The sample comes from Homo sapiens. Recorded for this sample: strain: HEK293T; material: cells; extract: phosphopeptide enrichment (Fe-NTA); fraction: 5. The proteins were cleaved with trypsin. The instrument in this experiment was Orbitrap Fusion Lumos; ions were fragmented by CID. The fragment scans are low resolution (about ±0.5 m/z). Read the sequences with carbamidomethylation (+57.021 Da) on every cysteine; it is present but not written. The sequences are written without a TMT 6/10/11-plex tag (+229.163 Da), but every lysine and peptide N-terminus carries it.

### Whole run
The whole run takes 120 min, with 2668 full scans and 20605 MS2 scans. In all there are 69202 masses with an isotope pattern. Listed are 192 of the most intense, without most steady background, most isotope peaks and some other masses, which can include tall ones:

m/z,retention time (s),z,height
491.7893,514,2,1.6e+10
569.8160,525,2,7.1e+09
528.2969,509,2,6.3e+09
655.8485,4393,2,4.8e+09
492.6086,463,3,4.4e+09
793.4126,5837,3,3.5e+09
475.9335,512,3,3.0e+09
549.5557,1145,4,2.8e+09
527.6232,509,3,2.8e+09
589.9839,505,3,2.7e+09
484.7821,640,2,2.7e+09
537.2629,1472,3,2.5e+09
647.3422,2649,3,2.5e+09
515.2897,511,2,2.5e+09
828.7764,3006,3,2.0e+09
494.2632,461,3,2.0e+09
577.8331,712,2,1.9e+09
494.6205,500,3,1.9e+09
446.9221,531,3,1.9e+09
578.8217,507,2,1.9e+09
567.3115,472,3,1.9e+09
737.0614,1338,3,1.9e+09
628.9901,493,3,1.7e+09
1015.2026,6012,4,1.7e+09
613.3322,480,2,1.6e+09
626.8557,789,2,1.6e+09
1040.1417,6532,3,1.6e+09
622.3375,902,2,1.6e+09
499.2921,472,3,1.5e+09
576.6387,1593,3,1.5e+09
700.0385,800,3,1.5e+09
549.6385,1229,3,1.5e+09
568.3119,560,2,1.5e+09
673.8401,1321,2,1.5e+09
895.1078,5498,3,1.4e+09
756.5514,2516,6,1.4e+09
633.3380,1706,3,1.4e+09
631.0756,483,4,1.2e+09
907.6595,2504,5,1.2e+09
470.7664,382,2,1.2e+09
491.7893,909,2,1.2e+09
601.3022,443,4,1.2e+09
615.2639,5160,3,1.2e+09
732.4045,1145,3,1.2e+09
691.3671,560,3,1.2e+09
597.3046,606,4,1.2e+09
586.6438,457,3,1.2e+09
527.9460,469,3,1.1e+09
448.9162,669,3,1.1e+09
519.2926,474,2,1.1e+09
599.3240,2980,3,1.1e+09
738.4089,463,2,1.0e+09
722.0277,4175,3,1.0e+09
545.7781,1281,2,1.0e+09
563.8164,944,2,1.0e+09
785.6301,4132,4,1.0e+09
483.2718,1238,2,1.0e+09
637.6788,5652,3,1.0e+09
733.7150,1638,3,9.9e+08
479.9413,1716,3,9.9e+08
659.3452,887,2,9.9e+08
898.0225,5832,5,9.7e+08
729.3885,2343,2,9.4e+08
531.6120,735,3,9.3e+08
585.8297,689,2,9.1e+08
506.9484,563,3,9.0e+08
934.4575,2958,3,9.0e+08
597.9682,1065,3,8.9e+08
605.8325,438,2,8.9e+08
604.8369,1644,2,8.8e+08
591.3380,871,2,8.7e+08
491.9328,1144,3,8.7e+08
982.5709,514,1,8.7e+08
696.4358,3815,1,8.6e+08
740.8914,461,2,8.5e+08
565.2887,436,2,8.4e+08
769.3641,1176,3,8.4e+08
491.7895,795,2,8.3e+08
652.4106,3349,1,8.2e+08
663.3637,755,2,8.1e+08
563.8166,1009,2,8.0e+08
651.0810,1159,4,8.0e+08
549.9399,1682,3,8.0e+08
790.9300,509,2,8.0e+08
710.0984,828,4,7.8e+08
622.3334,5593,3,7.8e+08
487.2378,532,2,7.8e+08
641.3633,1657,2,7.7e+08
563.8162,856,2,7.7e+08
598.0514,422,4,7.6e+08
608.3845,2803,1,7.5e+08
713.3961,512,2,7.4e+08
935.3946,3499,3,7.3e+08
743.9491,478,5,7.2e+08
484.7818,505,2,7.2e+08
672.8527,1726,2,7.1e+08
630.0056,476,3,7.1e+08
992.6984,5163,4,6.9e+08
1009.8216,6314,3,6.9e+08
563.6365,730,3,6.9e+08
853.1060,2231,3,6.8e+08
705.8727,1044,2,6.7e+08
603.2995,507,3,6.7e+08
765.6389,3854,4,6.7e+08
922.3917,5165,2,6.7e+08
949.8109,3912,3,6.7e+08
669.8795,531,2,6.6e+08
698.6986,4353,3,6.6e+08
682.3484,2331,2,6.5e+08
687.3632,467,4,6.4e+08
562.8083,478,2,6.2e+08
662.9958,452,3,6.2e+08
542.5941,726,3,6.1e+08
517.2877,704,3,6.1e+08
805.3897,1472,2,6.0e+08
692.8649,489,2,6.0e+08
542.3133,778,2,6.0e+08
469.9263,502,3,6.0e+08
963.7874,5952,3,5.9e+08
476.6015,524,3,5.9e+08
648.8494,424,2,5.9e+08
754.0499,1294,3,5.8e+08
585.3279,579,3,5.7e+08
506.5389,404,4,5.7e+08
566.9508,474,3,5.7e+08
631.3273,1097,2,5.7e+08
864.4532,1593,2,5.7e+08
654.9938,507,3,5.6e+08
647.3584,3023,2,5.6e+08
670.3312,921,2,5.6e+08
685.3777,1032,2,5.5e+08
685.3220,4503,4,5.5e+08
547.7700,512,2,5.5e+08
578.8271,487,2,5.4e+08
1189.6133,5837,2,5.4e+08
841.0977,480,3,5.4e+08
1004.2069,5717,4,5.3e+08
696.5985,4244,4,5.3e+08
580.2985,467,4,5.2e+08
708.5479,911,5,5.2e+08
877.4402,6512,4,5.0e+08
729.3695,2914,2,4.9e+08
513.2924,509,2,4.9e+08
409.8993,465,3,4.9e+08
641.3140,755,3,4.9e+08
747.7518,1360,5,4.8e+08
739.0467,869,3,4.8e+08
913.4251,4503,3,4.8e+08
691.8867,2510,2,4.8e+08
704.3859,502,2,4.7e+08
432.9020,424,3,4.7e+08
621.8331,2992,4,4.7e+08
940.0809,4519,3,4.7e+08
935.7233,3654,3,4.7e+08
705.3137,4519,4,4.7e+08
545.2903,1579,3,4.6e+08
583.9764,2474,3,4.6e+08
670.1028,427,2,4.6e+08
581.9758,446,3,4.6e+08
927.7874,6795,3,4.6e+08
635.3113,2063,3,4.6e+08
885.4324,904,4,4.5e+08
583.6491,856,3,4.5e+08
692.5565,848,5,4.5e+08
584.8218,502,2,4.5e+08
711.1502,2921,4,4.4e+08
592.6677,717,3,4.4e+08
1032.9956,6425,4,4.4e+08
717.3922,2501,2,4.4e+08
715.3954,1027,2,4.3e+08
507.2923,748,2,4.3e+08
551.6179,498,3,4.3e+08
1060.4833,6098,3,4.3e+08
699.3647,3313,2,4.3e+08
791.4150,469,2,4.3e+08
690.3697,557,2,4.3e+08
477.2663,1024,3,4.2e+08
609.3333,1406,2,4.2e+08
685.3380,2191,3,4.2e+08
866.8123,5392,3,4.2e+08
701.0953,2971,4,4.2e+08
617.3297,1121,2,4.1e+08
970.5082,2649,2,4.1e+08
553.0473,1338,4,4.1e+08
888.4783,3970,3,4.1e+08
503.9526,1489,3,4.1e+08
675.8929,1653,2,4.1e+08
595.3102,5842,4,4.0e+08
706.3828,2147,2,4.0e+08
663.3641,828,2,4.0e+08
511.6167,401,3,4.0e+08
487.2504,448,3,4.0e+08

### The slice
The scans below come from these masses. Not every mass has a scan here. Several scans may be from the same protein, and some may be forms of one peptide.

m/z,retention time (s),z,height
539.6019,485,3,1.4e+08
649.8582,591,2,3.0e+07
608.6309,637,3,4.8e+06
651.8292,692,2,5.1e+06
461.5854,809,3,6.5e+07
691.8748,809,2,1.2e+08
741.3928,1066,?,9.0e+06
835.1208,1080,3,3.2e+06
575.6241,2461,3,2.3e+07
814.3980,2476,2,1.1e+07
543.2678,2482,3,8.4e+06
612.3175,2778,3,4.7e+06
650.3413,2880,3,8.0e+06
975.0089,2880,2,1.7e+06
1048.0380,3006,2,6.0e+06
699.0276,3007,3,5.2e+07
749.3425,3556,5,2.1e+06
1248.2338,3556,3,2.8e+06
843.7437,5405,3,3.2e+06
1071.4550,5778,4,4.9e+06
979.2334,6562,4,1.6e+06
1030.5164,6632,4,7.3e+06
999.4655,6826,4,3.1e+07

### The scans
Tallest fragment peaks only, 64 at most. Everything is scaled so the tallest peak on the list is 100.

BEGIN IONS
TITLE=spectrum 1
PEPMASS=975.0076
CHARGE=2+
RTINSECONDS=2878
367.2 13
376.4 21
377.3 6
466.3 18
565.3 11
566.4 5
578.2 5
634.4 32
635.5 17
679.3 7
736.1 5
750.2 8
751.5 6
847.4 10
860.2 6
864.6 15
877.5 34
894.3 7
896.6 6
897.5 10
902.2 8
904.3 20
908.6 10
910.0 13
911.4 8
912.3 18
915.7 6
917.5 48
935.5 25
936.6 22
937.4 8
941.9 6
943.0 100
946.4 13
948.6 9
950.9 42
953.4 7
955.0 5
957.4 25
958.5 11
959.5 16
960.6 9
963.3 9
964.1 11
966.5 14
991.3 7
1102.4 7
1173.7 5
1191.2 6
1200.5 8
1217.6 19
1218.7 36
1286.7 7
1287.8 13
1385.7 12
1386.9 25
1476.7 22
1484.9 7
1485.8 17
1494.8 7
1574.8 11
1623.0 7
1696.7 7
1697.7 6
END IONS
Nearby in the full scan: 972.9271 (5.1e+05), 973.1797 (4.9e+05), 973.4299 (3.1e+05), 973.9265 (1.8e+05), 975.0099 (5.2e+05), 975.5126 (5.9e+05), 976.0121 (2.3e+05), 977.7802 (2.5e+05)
Best hit: HVVS[Phospho]PEQIATSDK (99%)
Protein: Zinc finger protein 644 (ZNF644, Q9H582)
Peak identities: b1 (367.2), y1 (376.4), y1 M+1 (377.3), b2 (466.3), b3 (565.3), b3 M+1 (566.4), y3 (578.2), b4-H3PO4 (634.4), b4-H3PO4 M+1 (635.5), y4 (679.3), y5 (750.2), b6-H3PO4 (860.2), y9-NH3 (1200.5), y9 (1217.6), y10-H3PO4 (1286.7), y11-H3PO4 (1385.7), y12-H3PO4 (1484.9)

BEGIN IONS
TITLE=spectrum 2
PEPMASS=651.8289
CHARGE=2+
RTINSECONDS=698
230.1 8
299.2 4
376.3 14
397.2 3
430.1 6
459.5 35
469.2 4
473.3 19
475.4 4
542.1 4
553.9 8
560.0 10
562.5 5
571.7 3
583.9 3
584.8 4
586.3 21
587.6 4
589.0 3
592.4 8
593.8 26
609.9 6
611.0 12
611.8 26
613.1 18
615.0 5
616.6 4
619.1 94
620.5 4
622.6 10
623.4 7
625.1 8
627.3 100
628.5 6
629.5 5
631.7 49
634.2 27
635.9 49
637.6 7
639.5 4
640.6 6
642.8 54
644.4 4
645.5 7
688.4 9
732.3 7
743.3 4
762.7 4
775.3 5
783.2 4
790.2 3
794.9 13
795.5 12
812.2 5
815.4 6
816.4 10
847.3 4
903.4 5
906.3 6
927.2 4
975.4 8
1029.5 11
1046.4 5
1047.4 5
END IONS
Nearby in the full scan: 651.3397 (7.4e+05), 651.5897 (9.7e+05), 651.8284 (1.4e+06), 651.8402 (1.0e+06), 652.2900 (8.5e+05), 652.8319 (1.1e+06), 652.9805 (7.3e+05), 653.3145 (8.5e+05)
Best hit: S[Phospho]MSGASPK (98%)
Protein: M-phase inducer phosphatase 1 (CDC25A, P30304)
Peak identities: y1 (376.3), b1 (397.2), b2-H3PO4 (430.1), y2 (473.3), precursor-H2O++ (642.8), y5 (688.4), b6-H3PO4 (732.3), b5 (743.3)

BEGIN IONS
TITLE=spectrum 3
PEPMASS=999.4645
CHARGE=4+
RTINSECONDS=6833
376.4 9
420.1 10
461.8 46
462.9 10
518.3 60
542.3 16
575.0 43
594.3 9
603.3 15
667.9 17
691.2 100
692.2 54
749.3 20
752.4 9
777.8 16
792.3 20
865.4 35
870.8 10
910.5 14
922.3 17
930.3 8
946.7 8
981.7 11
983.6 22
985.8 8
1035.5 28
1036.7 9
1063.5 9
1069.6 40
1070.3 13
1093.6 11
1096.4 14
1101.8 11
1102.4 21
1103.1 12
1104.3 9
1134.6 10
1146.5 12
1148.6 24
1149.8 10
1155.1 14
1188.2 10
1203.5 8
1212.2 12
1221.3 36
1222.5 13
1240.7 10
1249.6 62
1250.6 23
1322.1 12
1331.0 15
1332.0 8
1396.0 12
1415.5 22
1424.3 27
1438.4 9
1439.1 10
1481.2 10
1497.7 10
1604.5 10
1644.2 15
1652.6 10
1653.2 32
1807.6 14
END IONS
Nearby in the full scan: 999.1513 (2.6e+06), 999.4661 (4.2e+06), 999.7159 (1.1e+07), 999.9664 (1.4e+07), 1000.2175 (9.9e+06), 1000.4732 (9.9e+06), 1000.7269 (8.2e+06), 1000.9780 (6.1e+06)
Best hit: VVNPLIGLLGEYGGDSDY[Phospho]EEEEEEEQTPPPQPR (45%); else VVNPLIGLLGEYGGDSDYEEEEEEEQT[Phospho]PPPQPR (25%); else VVNPLIGLLGEYGGDS[Phospho]DYEEEEEEEQTPPPQPR (20%)
These differ only in where the modification sits.
Protein: RNA-binding protein 6 (RBM6, P78332)
Peak identities under the best match: b7++ (461.8), b8++ (518.3), b3 (542.3), b9++ (575.0), y5 (594.3), b11++ (667.9), y6 (691.2), y6 M+1 (692.2), b5 (752.4), y7 (792.3), b6 (865.4), b7 (922.3), b8 (1035.5), b8 M+1 (1036.7), b9 (1148.6), b9 M+1 (1149.8), y20++ (1221.3), y21++ (1249.6), y22++ (1331.0), y24++ (1424.3), b12 (1497.7), b27++ (1653.2)

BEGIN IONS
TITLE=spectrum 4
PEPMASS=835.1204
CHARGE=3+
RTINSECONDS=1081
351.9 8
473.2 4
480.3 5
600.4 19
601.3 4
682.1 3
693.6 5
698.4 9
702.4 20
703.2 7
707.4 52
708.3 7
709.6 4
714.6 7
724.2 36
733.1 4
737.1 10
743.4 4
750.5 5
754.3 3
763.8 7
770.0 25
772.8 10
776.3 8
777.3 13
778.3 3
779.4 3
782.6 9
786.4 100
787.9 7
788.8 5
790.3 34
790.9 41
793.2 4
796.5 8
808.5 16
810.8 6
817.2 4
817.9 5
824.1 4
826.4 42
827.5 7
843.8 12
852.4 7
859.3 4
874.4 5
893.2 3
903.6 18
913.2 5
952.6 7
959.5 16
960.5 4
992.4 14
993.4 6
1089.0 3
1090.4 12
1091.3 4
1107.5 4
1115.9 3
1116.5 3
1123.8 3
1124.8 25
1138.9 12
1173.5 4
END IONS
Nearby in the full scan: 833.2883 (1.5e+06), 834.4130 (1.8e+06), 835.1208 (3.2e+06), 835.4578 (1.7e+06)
Best hit: KDQEPKPS[Phospho]PEPAAVSR (99%)
Protein: Zinc finger protein 703 (ZNF703, Q9H7S9)
Peak identities: y6 (600.4), y6 M+1 (601.3), b2 (702.4), b2 M+1 (703.2), b6++ (707.4), y11++ or y12-H3PO4++ (724.2), y12++ (772.8), b15+++ (777.3), b8-H3PO4++ (790.9), y8 (826.4), y8 M+1 (827.5), y14-H3PO4++ (852.4), b10-H3PO4++ (903.6), b4 (959.5), b4 M+1 (960.5), y10 (1090.4), y10 M+1 (1091.3)

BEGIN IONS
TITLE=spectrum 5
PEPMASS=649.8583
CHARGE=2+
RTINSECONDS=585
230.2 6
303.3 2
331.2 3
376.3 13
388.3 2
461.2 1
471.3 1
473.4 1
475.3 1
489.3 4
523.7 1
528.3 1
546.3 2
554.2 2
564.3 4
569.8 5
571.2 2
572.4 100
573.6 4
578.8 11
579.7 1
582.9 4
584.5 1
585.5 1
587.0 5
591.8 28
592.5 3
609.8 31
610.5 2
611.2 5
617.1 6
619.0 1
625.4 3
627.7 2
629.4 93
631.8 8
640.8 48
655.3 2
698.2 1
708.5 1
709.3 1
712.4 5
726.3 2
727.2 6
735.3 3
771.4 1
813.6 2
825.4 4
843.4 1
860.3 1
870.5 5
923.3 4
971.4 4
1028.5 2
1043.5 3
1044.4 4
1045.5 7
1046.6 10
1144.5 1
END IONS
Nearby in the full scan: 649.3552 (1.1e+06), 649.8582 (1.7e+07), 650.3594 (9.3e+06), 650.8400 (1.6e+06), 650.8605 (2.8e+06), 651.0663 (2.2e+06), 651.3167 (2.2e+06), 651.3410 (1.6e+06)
Best hit: TGTGT[Phospho]PVK (99%)
Protein: Zinc finger protein 644 (ZNF644, Q9H582)
Peak identities: b1 (331.2), y1 (376.3), b2 (388.3), b3 (489.3), b4 (546.3), y3-H2O (554.2), y3 (572.4), y3 M+1 (573.6), b5-H3PO4 (629.4), precursor-H2O++ (640.8), y4-H3PO4 (655.3), y5-H3PO4 (712.4), b5 (727.2), y4-H2O (735.3), y6-H3PO4 (813.6), b7-H3PO4 (825.4), y7-H3PO4 (870.5), b7 (923.3)

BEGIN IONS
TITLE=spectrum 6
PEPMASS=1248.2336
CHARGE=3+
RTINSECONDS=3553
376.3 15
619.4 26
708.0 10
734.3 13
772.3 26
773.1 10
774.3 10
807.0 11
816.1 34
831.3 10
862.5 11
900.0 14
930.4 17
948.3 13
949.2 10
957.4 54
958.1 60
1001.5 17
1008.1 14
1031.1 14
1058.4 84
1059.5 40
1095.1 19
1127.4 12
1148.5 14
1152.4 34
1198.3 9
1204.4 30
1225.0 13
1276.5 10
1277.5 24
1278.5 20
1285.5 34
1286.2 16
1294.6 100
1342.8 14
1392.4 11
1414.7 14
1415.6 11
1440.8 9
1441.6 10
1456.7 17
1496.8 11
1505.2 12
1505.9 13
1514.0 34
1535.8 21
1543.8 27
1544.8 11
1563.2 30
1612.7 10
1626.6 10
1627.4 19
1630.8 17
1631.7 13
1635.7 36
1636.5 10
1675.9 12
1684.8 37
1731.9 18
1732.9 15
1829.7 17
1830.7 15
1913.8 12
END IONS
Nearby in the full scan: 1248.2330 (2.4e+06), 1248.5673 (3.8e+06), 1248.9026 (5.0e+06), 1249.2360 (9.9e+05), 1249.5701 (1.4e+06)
Best hit: EGETQGVAFEHESPADFQNSQS[Phospho]PVQDQDK (90%); else EGETQGVAFEHESPADFQNS[Phospho]QSPVQDQDK (10%)
These differ only in where the modification sits.
Protein: RNA-binding protein 6 (RBM6, P78332)
Peak identities under the best match: y1 (376.3), y3 (619.4), b11++ (708.0), y4 (734.3), b12++ (772.3), b13++ (816.1), b6 (831.3), y5 (862.5), b15++ (900.0), b7 (930.4), b16-H2O++ (948.3), b16++ (957.4), b8 (1001.5), b17++ (1031.1), y7 (1058.4), y7 M+1 (1059.5), b18++ (1095.1), y8-H3PO4 (1127.4), b9 (1148.5), b19++ (1152.4), b10 (1277.5), b10 M+1 (1278.5), b22-H3PO4++ (1294.6), b24-H3PO4++ (1392.4), b11 (1414.7), b11 M+1 (1415.6), y10 (1440.8), b24++ (1441.6), y23++ or y11-H3PO4 (1456.7), b25++ (1505.2), b26-H3PO4++ (1514.0), b12 (1543.8), b12 M+1 (1544.8), b13-H2O (1612.7), b27++ (1626.6), b13 (1630.8), b13 M+1 (1631.7), y13-H3PO4 (1731.9), y13-H3PO4 M+1 (1732.9), y13 (1829.7), y13 M+1 (1830.7), b16 (1913.8)

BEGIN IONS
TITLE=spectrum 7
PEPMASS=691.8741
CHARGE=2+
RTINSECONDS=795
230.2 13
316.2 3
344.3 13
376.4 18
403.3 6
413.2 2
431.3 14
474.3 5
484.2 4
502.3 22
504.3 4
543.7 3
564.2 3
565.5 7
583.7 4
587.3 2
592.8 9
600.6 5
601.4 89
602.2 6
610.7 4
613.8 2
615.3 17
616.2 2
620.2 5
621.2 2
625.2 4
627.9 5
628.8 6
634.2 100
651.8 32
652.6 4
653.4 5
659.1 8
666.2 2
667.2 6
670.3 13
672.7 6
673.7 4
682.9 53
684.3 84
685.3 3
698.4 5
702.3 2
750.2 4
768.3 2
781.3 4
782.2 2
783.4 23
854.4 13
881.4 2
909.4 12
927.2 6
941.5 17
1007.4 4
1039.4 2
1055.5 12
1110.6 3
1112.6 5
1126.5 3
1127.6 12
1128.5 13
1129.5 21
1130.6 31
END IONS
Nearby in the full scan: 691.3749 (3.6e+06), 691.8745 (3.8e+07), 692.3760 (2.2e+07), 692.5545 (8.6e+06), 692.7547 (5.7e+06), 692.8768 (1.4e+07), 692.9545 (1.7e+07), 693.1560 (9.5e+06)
Best hit: NSAIS[Phospho]PQK (99%)
Protein: Zinc finger protein 644 (ZNF644, Q9H582)
Peak identities: a1 (316.2), b1 (344.3), y1 (376.4), a2 (403.3), b2-H2O (413.2), b2 (431.3), a3 (474.3), b3-H2O (484.2), b3 (502.3), y2 (504.3), y3 (601.4), y3 M+1 (602.2), b4 (615.3), b4 M+1 (616.2), y4-H3PO4 (670.3), precursor-H2O++ (682.9), b5-H3PO4 (684.3), b5-H3PO4 M+1 (685.3), y5-H3PO4 (783.4), b7-H3PO4 (909.4), y7-H3PO4 (941.5), b7 (1007.4)

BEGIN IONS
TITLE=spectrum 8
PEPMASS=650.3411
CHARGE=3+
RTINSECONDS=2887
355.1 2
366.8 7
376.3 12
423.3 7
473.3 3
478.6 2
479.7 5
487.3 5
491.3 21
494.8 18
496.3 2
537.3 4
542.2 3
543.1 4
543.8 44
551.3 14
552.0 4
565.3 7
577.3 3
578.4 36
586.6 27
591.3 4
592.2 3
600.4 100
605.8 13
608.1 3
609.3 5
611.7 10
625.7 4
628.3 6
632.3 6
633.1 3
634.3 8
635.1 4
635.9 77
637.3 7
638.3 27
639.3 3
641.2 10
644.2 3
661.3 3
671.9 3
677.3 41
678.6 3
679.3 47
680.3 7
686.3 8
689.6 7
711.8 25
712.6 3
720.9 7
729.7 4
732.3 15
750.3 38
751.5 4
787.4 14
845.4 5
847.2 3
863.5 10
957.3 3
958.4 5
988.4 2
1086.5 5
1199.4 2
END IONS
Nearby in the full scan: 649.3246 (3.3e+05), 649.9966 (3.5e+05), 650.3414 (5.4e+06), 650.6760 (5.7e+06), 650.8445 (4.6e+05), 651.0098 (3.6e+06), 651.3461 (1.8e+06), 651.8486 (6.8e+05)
Same neutral mass as scan 1, at another charge and at about the same time. Shared peaks include that scan's b3, y1, y3, y4 and y5.
Best hit: HVVS[Phospho]PEQIATSDK (99%)
Protein: Zinc finger protein 644 (ZNF644, Q9H582)
Peak identities: y1 (376.3), y2-H2O (473.3), b6++ (479.7), y2 (491.3), b7-H3PO4++ (494.8), y7++ (496.3), a3 (537.3), b7++ (543.8), b8-H3PO4++ (551.3), b3 (565.3), y3 (578.4), b8++ (600.4), y9++ (609.3), b4-H3PO4 (634.3), b4-H3PO4 M+1 (635.1), b9++ (635.9), b10-H3PO4++ (637.3), y4-H2O (661.3), b10-H2O++ (677.3), y4 (679.3), y4 M+1 (680.3), b10++ (686.3), b4 (732.3), y5 (750.3), b12++ (787.4), y6 (863.5), b6 (958.4), b7 (1086.5)

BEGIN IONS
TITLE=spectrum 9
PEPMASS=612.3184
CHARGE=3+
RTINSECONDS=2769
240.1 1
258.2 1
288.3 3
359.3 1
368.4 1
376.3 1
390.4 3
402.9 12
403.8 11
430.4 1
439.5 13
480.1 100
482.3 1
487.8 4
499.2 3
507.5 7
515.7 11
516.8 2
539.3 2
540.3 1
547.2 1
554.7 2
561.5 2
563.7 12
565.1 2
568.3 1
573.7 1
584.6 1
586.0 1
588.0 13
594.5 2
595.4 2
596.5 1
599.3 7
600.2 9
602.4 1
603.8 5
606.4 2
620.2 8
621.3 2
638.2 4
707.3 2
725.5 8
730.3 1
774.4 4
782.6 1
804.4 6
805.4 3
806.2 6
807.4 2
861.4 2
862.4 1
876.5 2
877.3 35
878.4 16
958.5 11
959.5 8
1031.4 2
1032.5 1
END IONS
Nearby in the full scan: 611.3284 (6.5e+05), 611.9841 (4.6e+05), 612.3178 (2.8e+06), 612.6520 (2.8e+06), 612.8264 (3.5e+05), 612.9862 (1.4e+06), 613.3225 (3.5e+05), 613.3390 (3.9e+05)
Best hit: GS[Phospho]PSPAAPGPPAGPLPR (80%); else GSPS[Phospho]PAAPGPPAGPLPR (20%)
These differ only in where the modification sits.
Protein: Capping protein, Arp2/3 and myosin-I linker protein 2 (CARMIL2, Q6F5E8)
Peak identities under the best match: y8++ (402.9), y10++ (480.1), b8++ (487.8), b10-H3PO4++ or y11++ (515.7), y13++ (599.3), b12-H3PO4++ (600.2), b4-H2O (620.2), b4-H2O M+1 (621.3), b4 (638.2), y8 (804.4), y8 M+1 (805.4), b6 (806.2), b6 M+1 (807.4), b7 (877.3), b7 M+1 (878.4), y10 (958.5), y10 M+1 (959.5)

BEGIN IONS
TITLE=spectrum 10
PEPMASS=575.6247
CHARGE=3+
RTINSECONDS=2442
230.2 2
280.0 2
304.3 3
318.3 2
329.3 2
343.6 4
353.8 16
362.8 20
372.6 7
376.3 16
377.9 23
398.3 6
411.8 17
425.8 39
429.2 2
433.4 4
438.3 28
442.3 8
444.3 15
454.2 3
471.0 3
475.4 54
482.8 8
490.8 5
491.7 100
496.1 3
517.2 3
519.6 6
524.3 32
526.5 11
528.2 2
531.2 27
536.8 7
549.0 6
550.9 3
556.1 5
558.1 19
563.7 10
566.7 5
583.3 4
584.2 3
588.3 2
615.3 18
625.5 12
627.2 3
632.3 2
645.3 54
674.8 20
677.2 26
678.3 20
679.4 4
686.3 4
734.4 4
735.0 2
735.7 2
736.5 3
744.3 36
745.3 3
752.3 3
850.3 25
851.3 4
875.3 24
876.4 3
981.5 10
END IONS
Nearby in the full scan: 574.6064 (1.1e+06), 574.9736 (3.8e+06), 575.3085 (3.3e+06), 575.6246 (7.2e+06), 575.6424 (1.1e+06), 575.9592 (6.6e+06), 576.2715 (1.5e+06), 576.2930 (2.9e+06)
Best hit: VASS[Phospho]PVMVSNPATR (75%); else VAS[Phospho]SPVMVSNPATR (25%)
These differ only in where the modification sits.
Protein: Host cell factor 1 (HCFC1, P51610)
Peak identities under the best match: y7++ (372.6), b5++ (376.3), b6++ (425.8), y8++ (438.3), b7-H3PO4++ (442.3), y4 (444.3), b7++ or b8-H3PO4++ (491.7), y5 (558.1), y6-H2O (627.2), y6 (645.3), y7 (744.3), y7 M+1 (745.3), b6-H3PO4 (752.3), b6 (850.3), b6 M+1 (851.3), y8 (875.3), y8 M+1 (876.4), b7 (981.5)

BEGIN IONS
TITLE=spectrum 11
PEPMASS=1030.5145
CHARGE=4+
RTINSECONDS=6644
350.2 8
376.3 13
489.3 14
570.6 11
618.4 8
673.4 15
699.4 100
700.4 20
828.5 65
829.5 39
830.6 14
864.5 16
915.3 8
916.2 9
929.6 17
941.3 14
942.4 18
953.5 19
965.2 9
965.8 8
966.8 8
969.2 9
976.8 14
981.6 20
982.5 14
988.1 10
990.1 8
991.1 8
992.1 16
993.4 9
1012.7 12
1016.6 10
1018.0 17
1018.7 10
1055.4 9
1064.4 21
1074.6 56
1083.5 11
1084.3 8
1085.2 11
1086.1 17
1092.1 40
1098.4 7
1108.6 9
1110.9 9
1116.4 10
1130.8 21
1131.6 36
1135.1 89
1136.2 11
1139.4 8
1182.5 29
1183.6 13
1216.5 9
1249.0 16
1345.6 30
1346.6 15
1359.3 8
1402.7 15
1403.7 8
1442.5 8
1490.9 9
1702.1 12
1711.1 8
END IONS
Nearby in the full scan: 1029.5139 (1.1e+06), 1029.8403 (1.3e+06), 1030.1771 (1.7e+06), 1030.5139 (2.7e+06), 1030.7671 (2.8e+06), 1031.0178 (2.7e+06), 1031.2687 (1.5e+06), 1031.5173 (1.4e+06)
Best hit: YYPTAEEVYGPEVETIVQEEDT[Phospho]QPLTEPIIK (45%); else YYPTAEEVYGPEVET[Phospho]IVQEEDTQPLTEPIIK (40%)
These differ only in where the modification sits.
Protein: 116 kDa U5 small nuclear ribonucleoprotein component (EFTUD2, Q15029)
Peak identities under the best match: y4++ (350.2), y1 (376.3), y2 (489.3), y8++ (570.6), b9++ (673.4), y4 (699.4), y4 M+1 (700.4), y5 (828.5), y5 M+1 (829.5), b13++ (864.5), y6 (929.6), b7 (1083.5), b7 M+1 (1084.3), b8 (1182.5), b8 M+1 (1183.6), b9 (1345.6), b9 M+1 (1346.6), y21++ (1359.3), b10 (1402.7), b10 M+1 (1403.7), b23++ (1490.9), b27++ (1711.1)

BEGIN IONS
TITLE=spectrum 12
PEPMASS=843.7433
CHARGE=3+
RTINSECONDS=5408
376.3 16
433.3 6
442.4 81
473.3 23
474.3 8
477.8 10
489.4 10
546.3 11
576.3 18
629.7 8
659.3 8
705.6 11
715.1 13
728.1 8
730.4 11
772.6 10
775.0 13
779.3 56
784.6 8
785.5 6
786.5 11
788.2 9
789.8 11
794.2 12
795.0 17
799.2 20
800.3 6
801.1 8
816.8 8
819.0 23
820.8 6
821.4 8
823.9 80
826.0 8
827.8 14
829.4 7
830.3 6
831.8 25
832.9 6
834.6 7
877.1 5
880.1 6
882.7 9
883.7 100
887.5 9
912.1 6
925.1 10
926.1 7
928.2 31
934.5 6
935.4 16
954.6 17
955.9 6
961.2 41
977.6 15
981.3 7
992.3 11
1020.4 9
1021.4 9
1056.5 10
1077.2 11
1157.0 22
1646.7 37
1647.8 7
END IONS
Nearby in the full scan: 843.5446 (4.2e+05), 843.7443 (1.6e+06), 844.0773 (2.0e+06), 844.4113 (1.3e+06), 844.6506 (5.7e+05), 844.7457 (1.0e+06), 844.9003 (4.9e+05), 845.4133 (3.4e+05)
Best hit: AGS[Phospho]DGDIMDSSTEAPPISIK (75%); else AGSDGDIMDS[Phospho]STEAPPISIK (10%)
These differ only in where the modification sits.
Protein: Capping protein, Arp2/3 and myosin-I linker protein 2 (CARMIL2, Q6F5E8)
Peak identities under the best match: y1 (376.3), y6++ (442.4), y7++ (477.8), y2 (489.4), y3 (576.3), b10++ (629.7), b12-H2O++ (715.1), b14-H3PO4++ (775.0), b13-H2O++ (779.3), y5 (786.5), b13++ (788.2), y13-H2O++ or b6-H2O (794.2), b14++ (823.9), y6 (883.7), b16-H2O++ (912.1), b17-H3PO4++ (928.2), y7 (954.6), b17++ (977.6), b18++ (1021.4), b8 (1056.5), b14 (1646.7), b14 M+1 (1647.8)

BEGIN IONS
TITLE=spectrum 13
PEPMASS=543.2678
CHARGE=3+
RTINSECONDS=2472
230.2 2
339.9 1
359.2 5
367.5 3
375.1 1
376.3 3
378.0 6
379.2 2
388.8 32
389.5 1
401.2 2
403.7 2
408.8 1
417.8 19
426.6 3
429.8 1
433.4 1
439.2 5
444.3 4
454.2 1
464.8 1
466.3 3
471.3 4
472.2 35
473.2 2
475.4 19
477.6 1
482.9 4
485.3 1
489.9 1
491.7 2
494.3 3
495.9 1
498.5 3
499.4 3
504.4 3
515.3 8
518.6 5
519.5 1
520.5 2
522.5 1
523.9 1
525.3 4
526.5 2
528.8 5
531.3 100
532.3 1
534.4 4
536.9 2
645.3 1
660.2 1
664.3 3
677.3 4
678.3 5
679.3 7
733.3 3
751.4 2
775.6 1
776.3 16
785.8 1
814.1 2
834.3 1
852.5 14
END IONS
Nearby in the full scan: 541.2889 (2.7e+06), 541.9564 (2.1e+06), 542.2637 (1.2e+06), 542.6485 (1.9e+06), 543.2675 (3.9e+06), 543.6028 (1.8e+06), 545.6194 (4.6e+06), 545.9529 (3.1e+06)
Best hit: VTSFSTPPT[Phospho]PER (98%)
Protein: Uncharacterized protein KIAA0930 (KIAA0930, Q6ICG6)
Peak identities: y6++ (388.8), b6-H2O++ (417.8), y7++ (439.2), b7++ (475.4), y8++ (482.9), b4 (664.3), y5 (679.3), y6 (776.3), b6 (852.5)

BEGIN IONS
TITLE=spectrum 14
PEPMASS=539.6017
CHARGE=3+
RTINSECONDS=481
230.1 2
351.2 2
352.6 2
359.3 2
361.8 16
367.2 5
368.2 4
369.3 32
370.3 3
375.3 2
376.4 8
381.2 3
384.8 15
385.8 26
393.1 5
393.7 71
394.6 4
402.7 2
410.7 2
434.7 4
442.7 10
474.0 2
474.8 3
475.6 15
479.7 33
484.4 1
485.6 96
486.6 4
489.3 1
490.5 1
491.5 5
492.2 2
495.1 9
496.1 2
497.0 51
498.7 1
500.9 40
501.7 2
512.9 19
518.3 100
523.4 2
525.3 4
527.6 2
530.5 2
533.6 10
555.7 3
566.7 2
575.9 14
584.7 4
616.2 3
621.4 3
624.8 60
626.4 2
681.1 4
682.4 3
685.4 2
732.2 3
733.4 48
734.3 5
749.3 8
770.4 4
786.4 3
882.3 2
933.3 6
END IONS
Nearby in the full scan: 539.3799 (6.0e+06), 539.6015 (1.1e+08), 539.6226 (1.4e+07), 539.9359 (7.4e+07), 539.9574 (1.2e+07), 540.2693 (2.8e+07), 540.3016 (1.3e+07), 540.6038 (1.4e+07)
Best hit: RPM[Oxidation]SS[Phospho]PEMK (80%); else RPM[Oxidation]S[Phospho]SPEMK (15%)
These differ only in where the modification sits.
Protein: Host cell factor 1 (HCFC1, P51610)
Peak identities under the best match: y4++ (367.2), y1 (376.4), b5-H3PO4++ (393.7), b5++ or b6-H3PO4++ (442.7), precursor-H2O+++ (533.6), b7++ (555.7), y8++ (616.2), b8++ (621.4), y4 (733.4), y4 M+1 (734.3), b5-H3PO4 (786.4)

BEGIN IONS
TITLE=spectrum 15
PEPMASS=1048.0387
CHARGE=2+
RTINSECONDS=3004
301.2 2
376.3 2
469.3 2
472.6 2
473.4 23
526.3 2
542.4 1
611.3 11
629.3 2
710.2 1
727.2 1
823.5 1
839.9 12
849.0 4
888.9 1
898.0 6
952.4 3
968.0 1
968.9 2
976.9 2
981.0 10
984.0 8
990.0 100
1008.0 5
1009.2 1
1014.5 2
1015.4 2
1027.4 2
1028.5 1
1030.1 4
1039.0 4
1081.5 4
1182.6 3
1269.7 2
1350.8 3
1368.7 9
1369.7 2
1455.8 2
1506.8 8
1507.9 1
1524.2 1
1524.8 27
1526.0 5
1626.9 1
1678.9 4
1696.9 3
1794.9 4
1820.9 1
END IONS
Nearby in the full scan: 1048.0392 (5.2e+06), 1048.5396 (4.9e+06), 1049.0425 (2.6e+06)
Best hit: APAGPSLEETSVSS[Phospho]PK (98%)
Protein: HEAT repeat-containing protein 6 (HEATR6, Q6AI08)
Peak identities: b1 (301.2), y1 (376.3), b3 (469.3), y2 (473.4), b4 (526.3), y3-H3PO4 (542.4), y4-H3PO4 (629.3), b7 (823.5), y15-H3PO4++ (849.0), y15++ (898.0), b8 (952.4), y7 (1014.5), y7 M+1 (1015.4), precursor-H2O++ (1039.0), b9 (1081.5), b10 (1182.6), b11 (1269.7), b12-H2O (1350.8), b12 (1368.7), b12 M+1 (1369.7), b13 (1455.8), b14-H3PO4 (1524.8), b14-H3PO4 M+1 (1526.0), y15-H3PO4 (1696.9), y15 (1794.9)

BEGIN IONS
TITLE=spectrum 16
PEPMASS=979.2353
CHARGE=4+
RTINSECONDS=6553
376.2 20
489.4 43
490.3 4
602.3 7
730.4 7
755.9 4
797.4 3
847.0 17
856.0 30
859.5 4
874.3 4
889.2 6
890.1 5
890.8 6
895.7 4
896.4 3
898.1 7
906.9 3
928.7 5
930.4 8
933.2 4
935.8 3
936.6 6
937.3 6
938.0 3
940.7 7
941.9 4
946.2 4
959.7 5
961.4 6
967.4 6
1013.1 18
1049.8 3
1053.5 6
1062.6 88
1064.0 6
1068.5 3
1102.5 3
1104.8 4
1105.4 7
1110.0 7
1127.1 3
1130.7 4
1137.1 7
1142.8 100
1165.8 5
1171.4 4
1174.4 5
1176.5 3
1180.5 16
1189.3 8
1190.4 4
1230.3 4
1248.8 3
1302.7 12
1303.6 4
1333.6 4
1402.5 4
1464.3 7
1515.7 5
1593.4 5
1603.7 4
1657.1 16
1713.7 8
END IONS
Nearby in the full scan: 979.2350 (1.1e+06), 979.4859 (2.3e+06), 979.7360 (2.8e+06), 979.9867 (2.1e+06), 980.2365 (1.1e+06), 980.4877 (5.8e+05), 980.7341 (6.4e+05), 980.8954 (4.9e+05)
Best hit: RLS[Phospho]ATEPSDEDTVSLNVPMSNIMEEEQIIK (40%); else RLSATEPS[Phospho]DEDTVSLNVPMSNIMEEEQIIK (25%); else RLSAT[Phospho]EPSDEDTVSLNVPMSNIMEEEQIIK (25%); else RLSATEPSDEDT[Phospho]VSLNVPMSNIMEEEQIIK (5%)
These differ only in where the modification sits.
Protein: Leucine-rich repeat and calponin homology domain-containing protein 1 (LRCH1, Q9Y2L9)
Peak identities under the best match: y1 (376.2), y2 (489.4), y2 M+1 (490.3), y3 (602.3), y4 (730.4), b11++ (755.9), b13-H2O++ (847.0), b13++ (856.0), y5 (859.5), b15-H3PO4++ (906.9), b6 (967.4), b16++ (1013.1), b17++ (1062.6), b19++ (1176.5), b22++ (1333.6), b27++ (1657.1), b28++ (1713.7)

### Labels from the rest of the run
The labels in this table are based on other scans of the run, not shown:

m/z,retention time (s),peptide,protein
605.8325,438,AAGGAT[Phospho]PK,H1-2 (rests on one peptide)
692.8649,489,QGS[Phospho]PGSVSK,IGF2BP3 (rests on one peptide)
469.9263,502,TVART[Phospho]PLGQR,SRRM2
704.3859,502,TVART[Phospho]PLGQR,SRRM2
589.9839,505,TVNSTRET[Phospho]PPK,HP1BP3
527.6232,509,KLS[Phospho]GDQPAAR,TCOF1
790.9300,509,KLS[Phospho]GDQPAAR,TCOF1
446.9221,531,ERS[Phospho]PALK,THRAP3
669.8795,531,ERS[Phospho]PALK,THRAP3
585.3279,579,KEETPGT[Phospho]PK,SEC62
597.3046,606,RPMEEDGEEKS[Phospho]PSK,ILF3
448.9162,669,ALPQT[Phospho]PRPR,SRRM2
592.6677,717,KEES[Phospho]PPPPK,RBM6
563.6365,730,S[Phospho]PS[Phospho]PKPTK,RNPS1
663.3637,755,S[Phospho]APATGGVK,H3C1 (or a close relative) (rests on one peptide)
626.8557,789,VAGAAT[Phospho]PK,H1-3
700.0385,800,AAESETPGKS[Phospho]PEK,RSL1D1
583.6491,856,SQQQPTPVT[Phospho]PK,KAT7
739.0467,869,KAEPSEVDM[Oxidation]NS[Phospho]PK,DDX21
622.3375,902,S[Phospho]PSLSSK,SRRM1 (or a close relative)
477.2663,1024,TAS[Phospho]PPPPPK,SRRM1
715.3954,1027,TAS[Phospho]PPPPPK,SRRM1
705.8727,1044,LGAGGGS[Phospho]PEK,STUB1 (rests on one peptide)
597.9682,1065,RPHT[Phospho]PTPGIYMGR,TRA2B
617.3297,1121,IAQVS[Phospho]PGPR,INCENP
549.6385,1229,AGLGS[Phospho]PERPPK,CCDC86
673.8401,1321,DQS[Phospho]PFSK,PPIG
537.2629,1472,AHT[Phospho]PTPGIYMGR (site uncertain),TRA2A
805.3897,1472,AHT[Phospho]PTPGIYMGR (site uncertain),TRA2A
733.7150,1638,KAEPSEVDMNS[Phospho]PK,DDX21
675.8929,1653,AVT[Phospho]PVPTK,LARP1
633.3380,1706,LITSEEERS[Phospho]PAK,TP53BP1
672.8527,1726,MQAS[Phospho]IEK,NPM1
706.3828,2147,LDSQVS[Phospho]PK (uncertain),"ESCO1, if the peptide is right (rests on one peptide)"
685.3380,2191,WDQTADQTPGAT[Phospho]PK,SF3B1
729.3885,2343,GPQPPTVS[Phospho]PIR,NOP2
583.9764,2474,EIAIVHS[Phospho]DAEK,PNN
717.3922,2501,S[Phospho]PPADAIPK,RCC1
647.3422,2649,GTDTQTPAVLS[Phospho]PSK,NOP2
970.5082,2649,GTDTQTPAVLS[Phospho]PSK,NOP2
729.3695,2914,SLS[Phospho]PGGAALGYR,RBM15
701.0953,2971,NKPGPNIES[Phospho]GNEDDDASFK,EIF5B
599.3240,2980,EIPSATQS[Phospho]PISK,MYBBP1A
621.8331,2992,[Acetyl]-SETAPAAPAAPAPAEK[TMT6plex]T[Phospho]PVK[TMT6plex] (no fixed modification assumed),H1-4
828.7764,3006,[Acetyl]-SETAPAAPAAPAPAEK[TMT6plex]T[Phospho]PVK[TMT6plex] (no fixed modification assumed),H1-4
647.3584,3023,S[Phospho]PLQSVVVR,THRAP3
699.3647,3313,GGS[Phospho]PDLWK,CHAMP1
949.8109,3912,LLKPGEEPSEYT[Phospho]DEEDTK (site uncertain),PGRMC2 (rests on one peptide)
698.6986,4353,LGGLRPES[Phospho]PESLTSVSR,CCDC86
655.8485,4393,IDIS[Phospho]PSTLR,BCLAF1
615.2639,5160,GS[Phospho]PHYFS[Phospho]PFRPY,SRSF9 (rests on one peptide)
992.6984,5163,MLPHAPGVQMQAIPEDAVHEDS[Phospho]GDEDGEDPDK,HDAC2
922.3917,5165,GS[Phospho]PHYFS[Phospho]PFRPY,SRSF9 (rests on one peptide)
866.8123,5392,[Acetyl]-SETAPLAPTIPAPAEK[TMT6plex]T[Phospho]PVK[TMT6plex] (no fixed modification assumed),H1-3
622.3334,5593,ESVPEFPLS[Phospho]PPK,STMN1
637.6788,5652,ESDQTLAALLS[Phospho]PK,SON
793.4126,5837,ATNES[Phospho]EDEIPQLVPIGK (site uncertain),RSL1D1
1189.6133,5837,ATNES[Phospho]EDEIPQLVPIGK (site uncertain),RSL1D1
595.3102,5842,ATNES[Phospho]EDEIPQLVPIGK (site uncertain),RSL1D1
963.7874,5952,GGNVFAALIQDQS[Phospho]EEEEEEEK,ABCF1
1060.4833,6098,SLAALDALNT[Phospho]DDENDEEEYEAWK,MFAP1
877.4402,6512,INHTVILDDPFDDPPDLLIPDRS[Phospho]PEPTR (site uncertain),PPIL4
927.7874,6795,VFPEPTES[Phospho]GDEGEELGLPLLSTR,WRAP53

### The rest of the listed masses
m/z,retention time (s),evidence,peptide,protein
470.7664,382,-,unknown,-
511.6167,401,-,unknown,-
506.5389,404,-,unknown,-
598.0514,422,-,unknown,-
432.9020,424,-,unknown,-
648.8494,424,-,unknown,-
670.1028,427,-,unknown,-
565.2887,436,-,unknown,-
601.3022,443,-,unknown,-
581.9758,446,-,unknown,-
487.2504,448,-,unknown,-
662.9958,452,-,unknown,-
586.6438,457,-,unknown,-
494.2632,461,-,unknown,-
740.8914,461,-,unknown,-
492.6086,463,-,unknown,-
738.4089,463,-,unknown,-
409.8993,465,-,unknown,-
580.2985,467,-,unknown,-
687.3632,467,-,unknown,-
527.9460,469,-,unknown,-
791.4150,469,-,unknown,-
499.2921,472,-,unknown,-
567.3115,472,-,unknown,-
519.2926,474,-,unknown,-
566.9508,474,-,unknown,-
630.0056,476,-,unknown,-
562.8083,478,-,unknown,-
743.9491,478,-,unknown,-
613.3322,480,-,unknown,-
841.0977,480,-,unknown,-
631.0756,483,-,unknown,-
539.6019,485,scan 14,RPM[Oxidation]SS[Phospho]PEMK (site uncertain),HCFC1
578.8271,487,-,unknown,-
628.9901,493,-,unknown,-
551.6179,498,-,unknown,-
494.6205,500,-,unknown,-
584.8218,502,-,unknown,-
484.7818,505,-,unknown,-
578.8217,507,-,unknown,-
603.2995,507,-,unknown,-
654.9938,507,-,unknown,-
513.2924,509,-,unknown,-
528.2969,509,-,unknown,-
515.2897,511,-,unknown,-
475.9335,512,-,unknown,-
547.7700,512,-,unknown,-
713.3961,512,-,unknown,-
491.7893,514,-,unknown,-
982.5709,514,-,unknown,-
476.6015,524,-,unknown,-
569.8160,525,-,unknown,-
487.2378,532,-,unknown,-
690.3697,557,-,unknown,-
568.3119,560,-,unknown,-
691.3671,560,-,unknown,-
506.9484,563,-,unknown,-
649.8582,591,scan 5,TGTGT[Phospho]PVK,ZNF644
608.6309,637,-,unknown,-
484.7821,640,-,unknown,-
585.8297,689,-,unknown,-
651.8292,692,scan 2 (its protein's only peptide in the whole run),S[Phospho]MSGASPK,CDC25A (rests on one peptide)
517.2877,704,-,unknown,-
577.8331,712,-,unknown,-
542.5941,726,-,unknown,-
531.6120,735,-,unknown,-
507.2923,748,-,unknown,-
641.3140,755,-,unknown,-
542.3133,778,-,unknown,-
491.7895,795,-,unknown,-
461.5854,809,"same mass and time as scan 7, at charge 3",NSAIS[Phospho]PQK,ZNF644
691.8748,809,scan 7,NSAIS[Phospho]PQK,ZNF644
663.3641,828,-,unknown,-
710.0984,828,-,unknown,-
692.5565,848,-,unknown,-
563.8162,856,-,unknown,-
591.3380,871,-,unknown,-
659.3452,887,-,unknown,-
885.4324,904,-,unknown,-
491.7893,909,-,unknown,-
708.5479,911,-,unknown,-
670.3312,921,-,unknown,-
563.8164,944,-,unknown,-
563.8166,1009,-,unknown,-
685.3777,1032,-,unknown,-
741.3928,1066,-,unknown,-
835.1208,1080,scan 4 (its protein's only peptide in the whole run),KDQEPKPS[Phospho]PEPAAVSR,ZNF703 (rests on one peptide)
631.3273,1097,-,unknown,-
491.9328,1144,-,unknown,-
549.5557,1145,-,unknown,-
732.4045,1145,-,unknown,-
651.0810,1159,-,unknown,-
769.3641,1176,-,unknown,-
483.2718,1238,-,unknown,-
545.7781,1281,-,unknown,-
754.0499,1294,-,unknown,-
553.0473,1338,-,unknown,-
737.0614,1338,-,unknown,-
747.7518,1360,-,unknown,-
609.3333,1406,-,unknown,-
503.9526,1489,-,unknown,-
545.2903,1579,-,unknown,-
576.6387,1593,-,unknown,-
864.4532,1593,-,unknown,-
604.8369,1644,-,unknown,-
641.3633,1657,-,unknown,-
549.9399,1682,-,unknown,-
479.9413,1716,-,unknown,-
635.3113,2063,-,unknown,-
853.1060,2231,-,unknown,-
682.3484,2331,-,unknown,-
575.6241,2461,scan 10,VASS[Phospho]PVMVSNPATR (site uncertain),HCFC1
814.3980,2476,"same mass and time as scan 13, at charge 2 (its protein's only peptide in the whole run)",VTSFSTPPT[Phospho]PER,KIAA0930 (rests on one peptide)
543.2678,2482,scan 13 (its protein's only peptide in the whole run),VTSFSTPPT[Phospho]PER,KIAA0930 (rests on one peptide)
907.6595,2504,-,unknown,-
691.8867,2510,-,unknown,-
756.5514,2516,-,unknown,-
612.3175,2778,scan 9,GS[Phospho]PSPAAPGPPAGPLPR (site uncertain),CARMIL2
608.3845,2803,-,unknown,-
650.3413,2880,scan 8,HVVS[Phospho]PEQIATSDK,ZNF644
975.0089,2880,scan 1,HVVS[Phospho]PEQIATSDK,ZNF644
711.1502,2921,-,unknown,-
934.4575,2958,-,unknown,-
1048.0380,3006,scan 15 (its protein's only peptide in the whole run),APAGPSLEETSVSS[Phospho]PK,HEATR6 (rests on one peptide)
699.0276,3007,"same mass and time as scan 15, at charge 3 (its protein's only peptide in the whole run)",APAGPSLEETSVSS[Phospho]PK,HEATR6 (rests on one peptide)
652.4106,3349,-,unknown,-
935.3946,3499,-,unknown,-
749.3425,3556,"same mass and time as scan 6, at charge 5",EGETQGVAFEHESPADFQNSQS[Phospho]PVQDQDK (site uncertain),RBM6
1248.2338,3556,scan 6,EGETQGVAFEHESPADFQNSQS[Phospho]PVQDQDK (site uncertain),RBM6
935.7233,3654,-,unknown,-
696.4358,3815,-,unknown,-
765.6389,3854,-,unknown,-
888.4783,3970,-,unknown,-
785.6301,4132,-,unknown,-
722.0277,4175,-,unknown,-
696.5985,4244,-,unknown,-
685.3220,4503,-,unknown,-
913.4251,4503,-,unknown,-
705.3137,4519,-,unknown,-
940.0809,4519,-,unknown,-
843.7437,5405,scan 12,AGS[Phospho]DGDIMDSSTEAPPISIK (site uncertain),CARMIL2
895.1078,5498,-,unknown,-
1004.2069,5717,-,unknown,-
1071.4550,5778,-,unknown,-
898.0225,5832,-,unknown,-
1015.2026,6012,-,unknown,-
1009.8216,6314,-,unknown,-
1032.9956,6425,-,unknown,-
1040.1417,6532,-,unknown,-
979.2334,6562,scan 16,RLS[Phospho]ATEPSDEDTVSLNVPMSNIMEEEQIIK (site uncertain),LRCH1
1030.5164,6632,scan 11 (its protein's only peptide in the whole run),YYPTAEEVYGPEVETIVQEEDT[Phospho]QPLTEPIIK (site uncertain),EFTUD2 (rests on one peptide)
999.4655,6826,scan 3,VVNPLIGLLGEYGGDSDY[Phospho]EEEEEEEQTPPPQPR (site uncertain),RBM6

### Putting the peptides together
- Scans 1, 5, 7 and 8: 3 peptides of Zinc finger protein 644 (ZNF644, Q9H582). These scans cover residues 997-1009, 1016-1023 and 1185-1192 of its 1327 residues.
- Scans 3 and 6: 2 peptides of RNA-binding protein 6 (RBM6, P78332). These scans cover residues 341-369 and 897-929 of its 1123 residues.
- Scans 9 and 12: 2 peptides of Capping protein, Arp2/3 and myosin-I linker protein 2 (CARMIL2, Q6F5E8). These scans cover residues 990-1006 and 1244-1263 of its 1435 residues.
- Scans 10 and 14: 2 peptides of Host cell factor 1 (HCFC1, P51610). These scans cover residues 595-608 and 2016-2024 of its 2035 residues.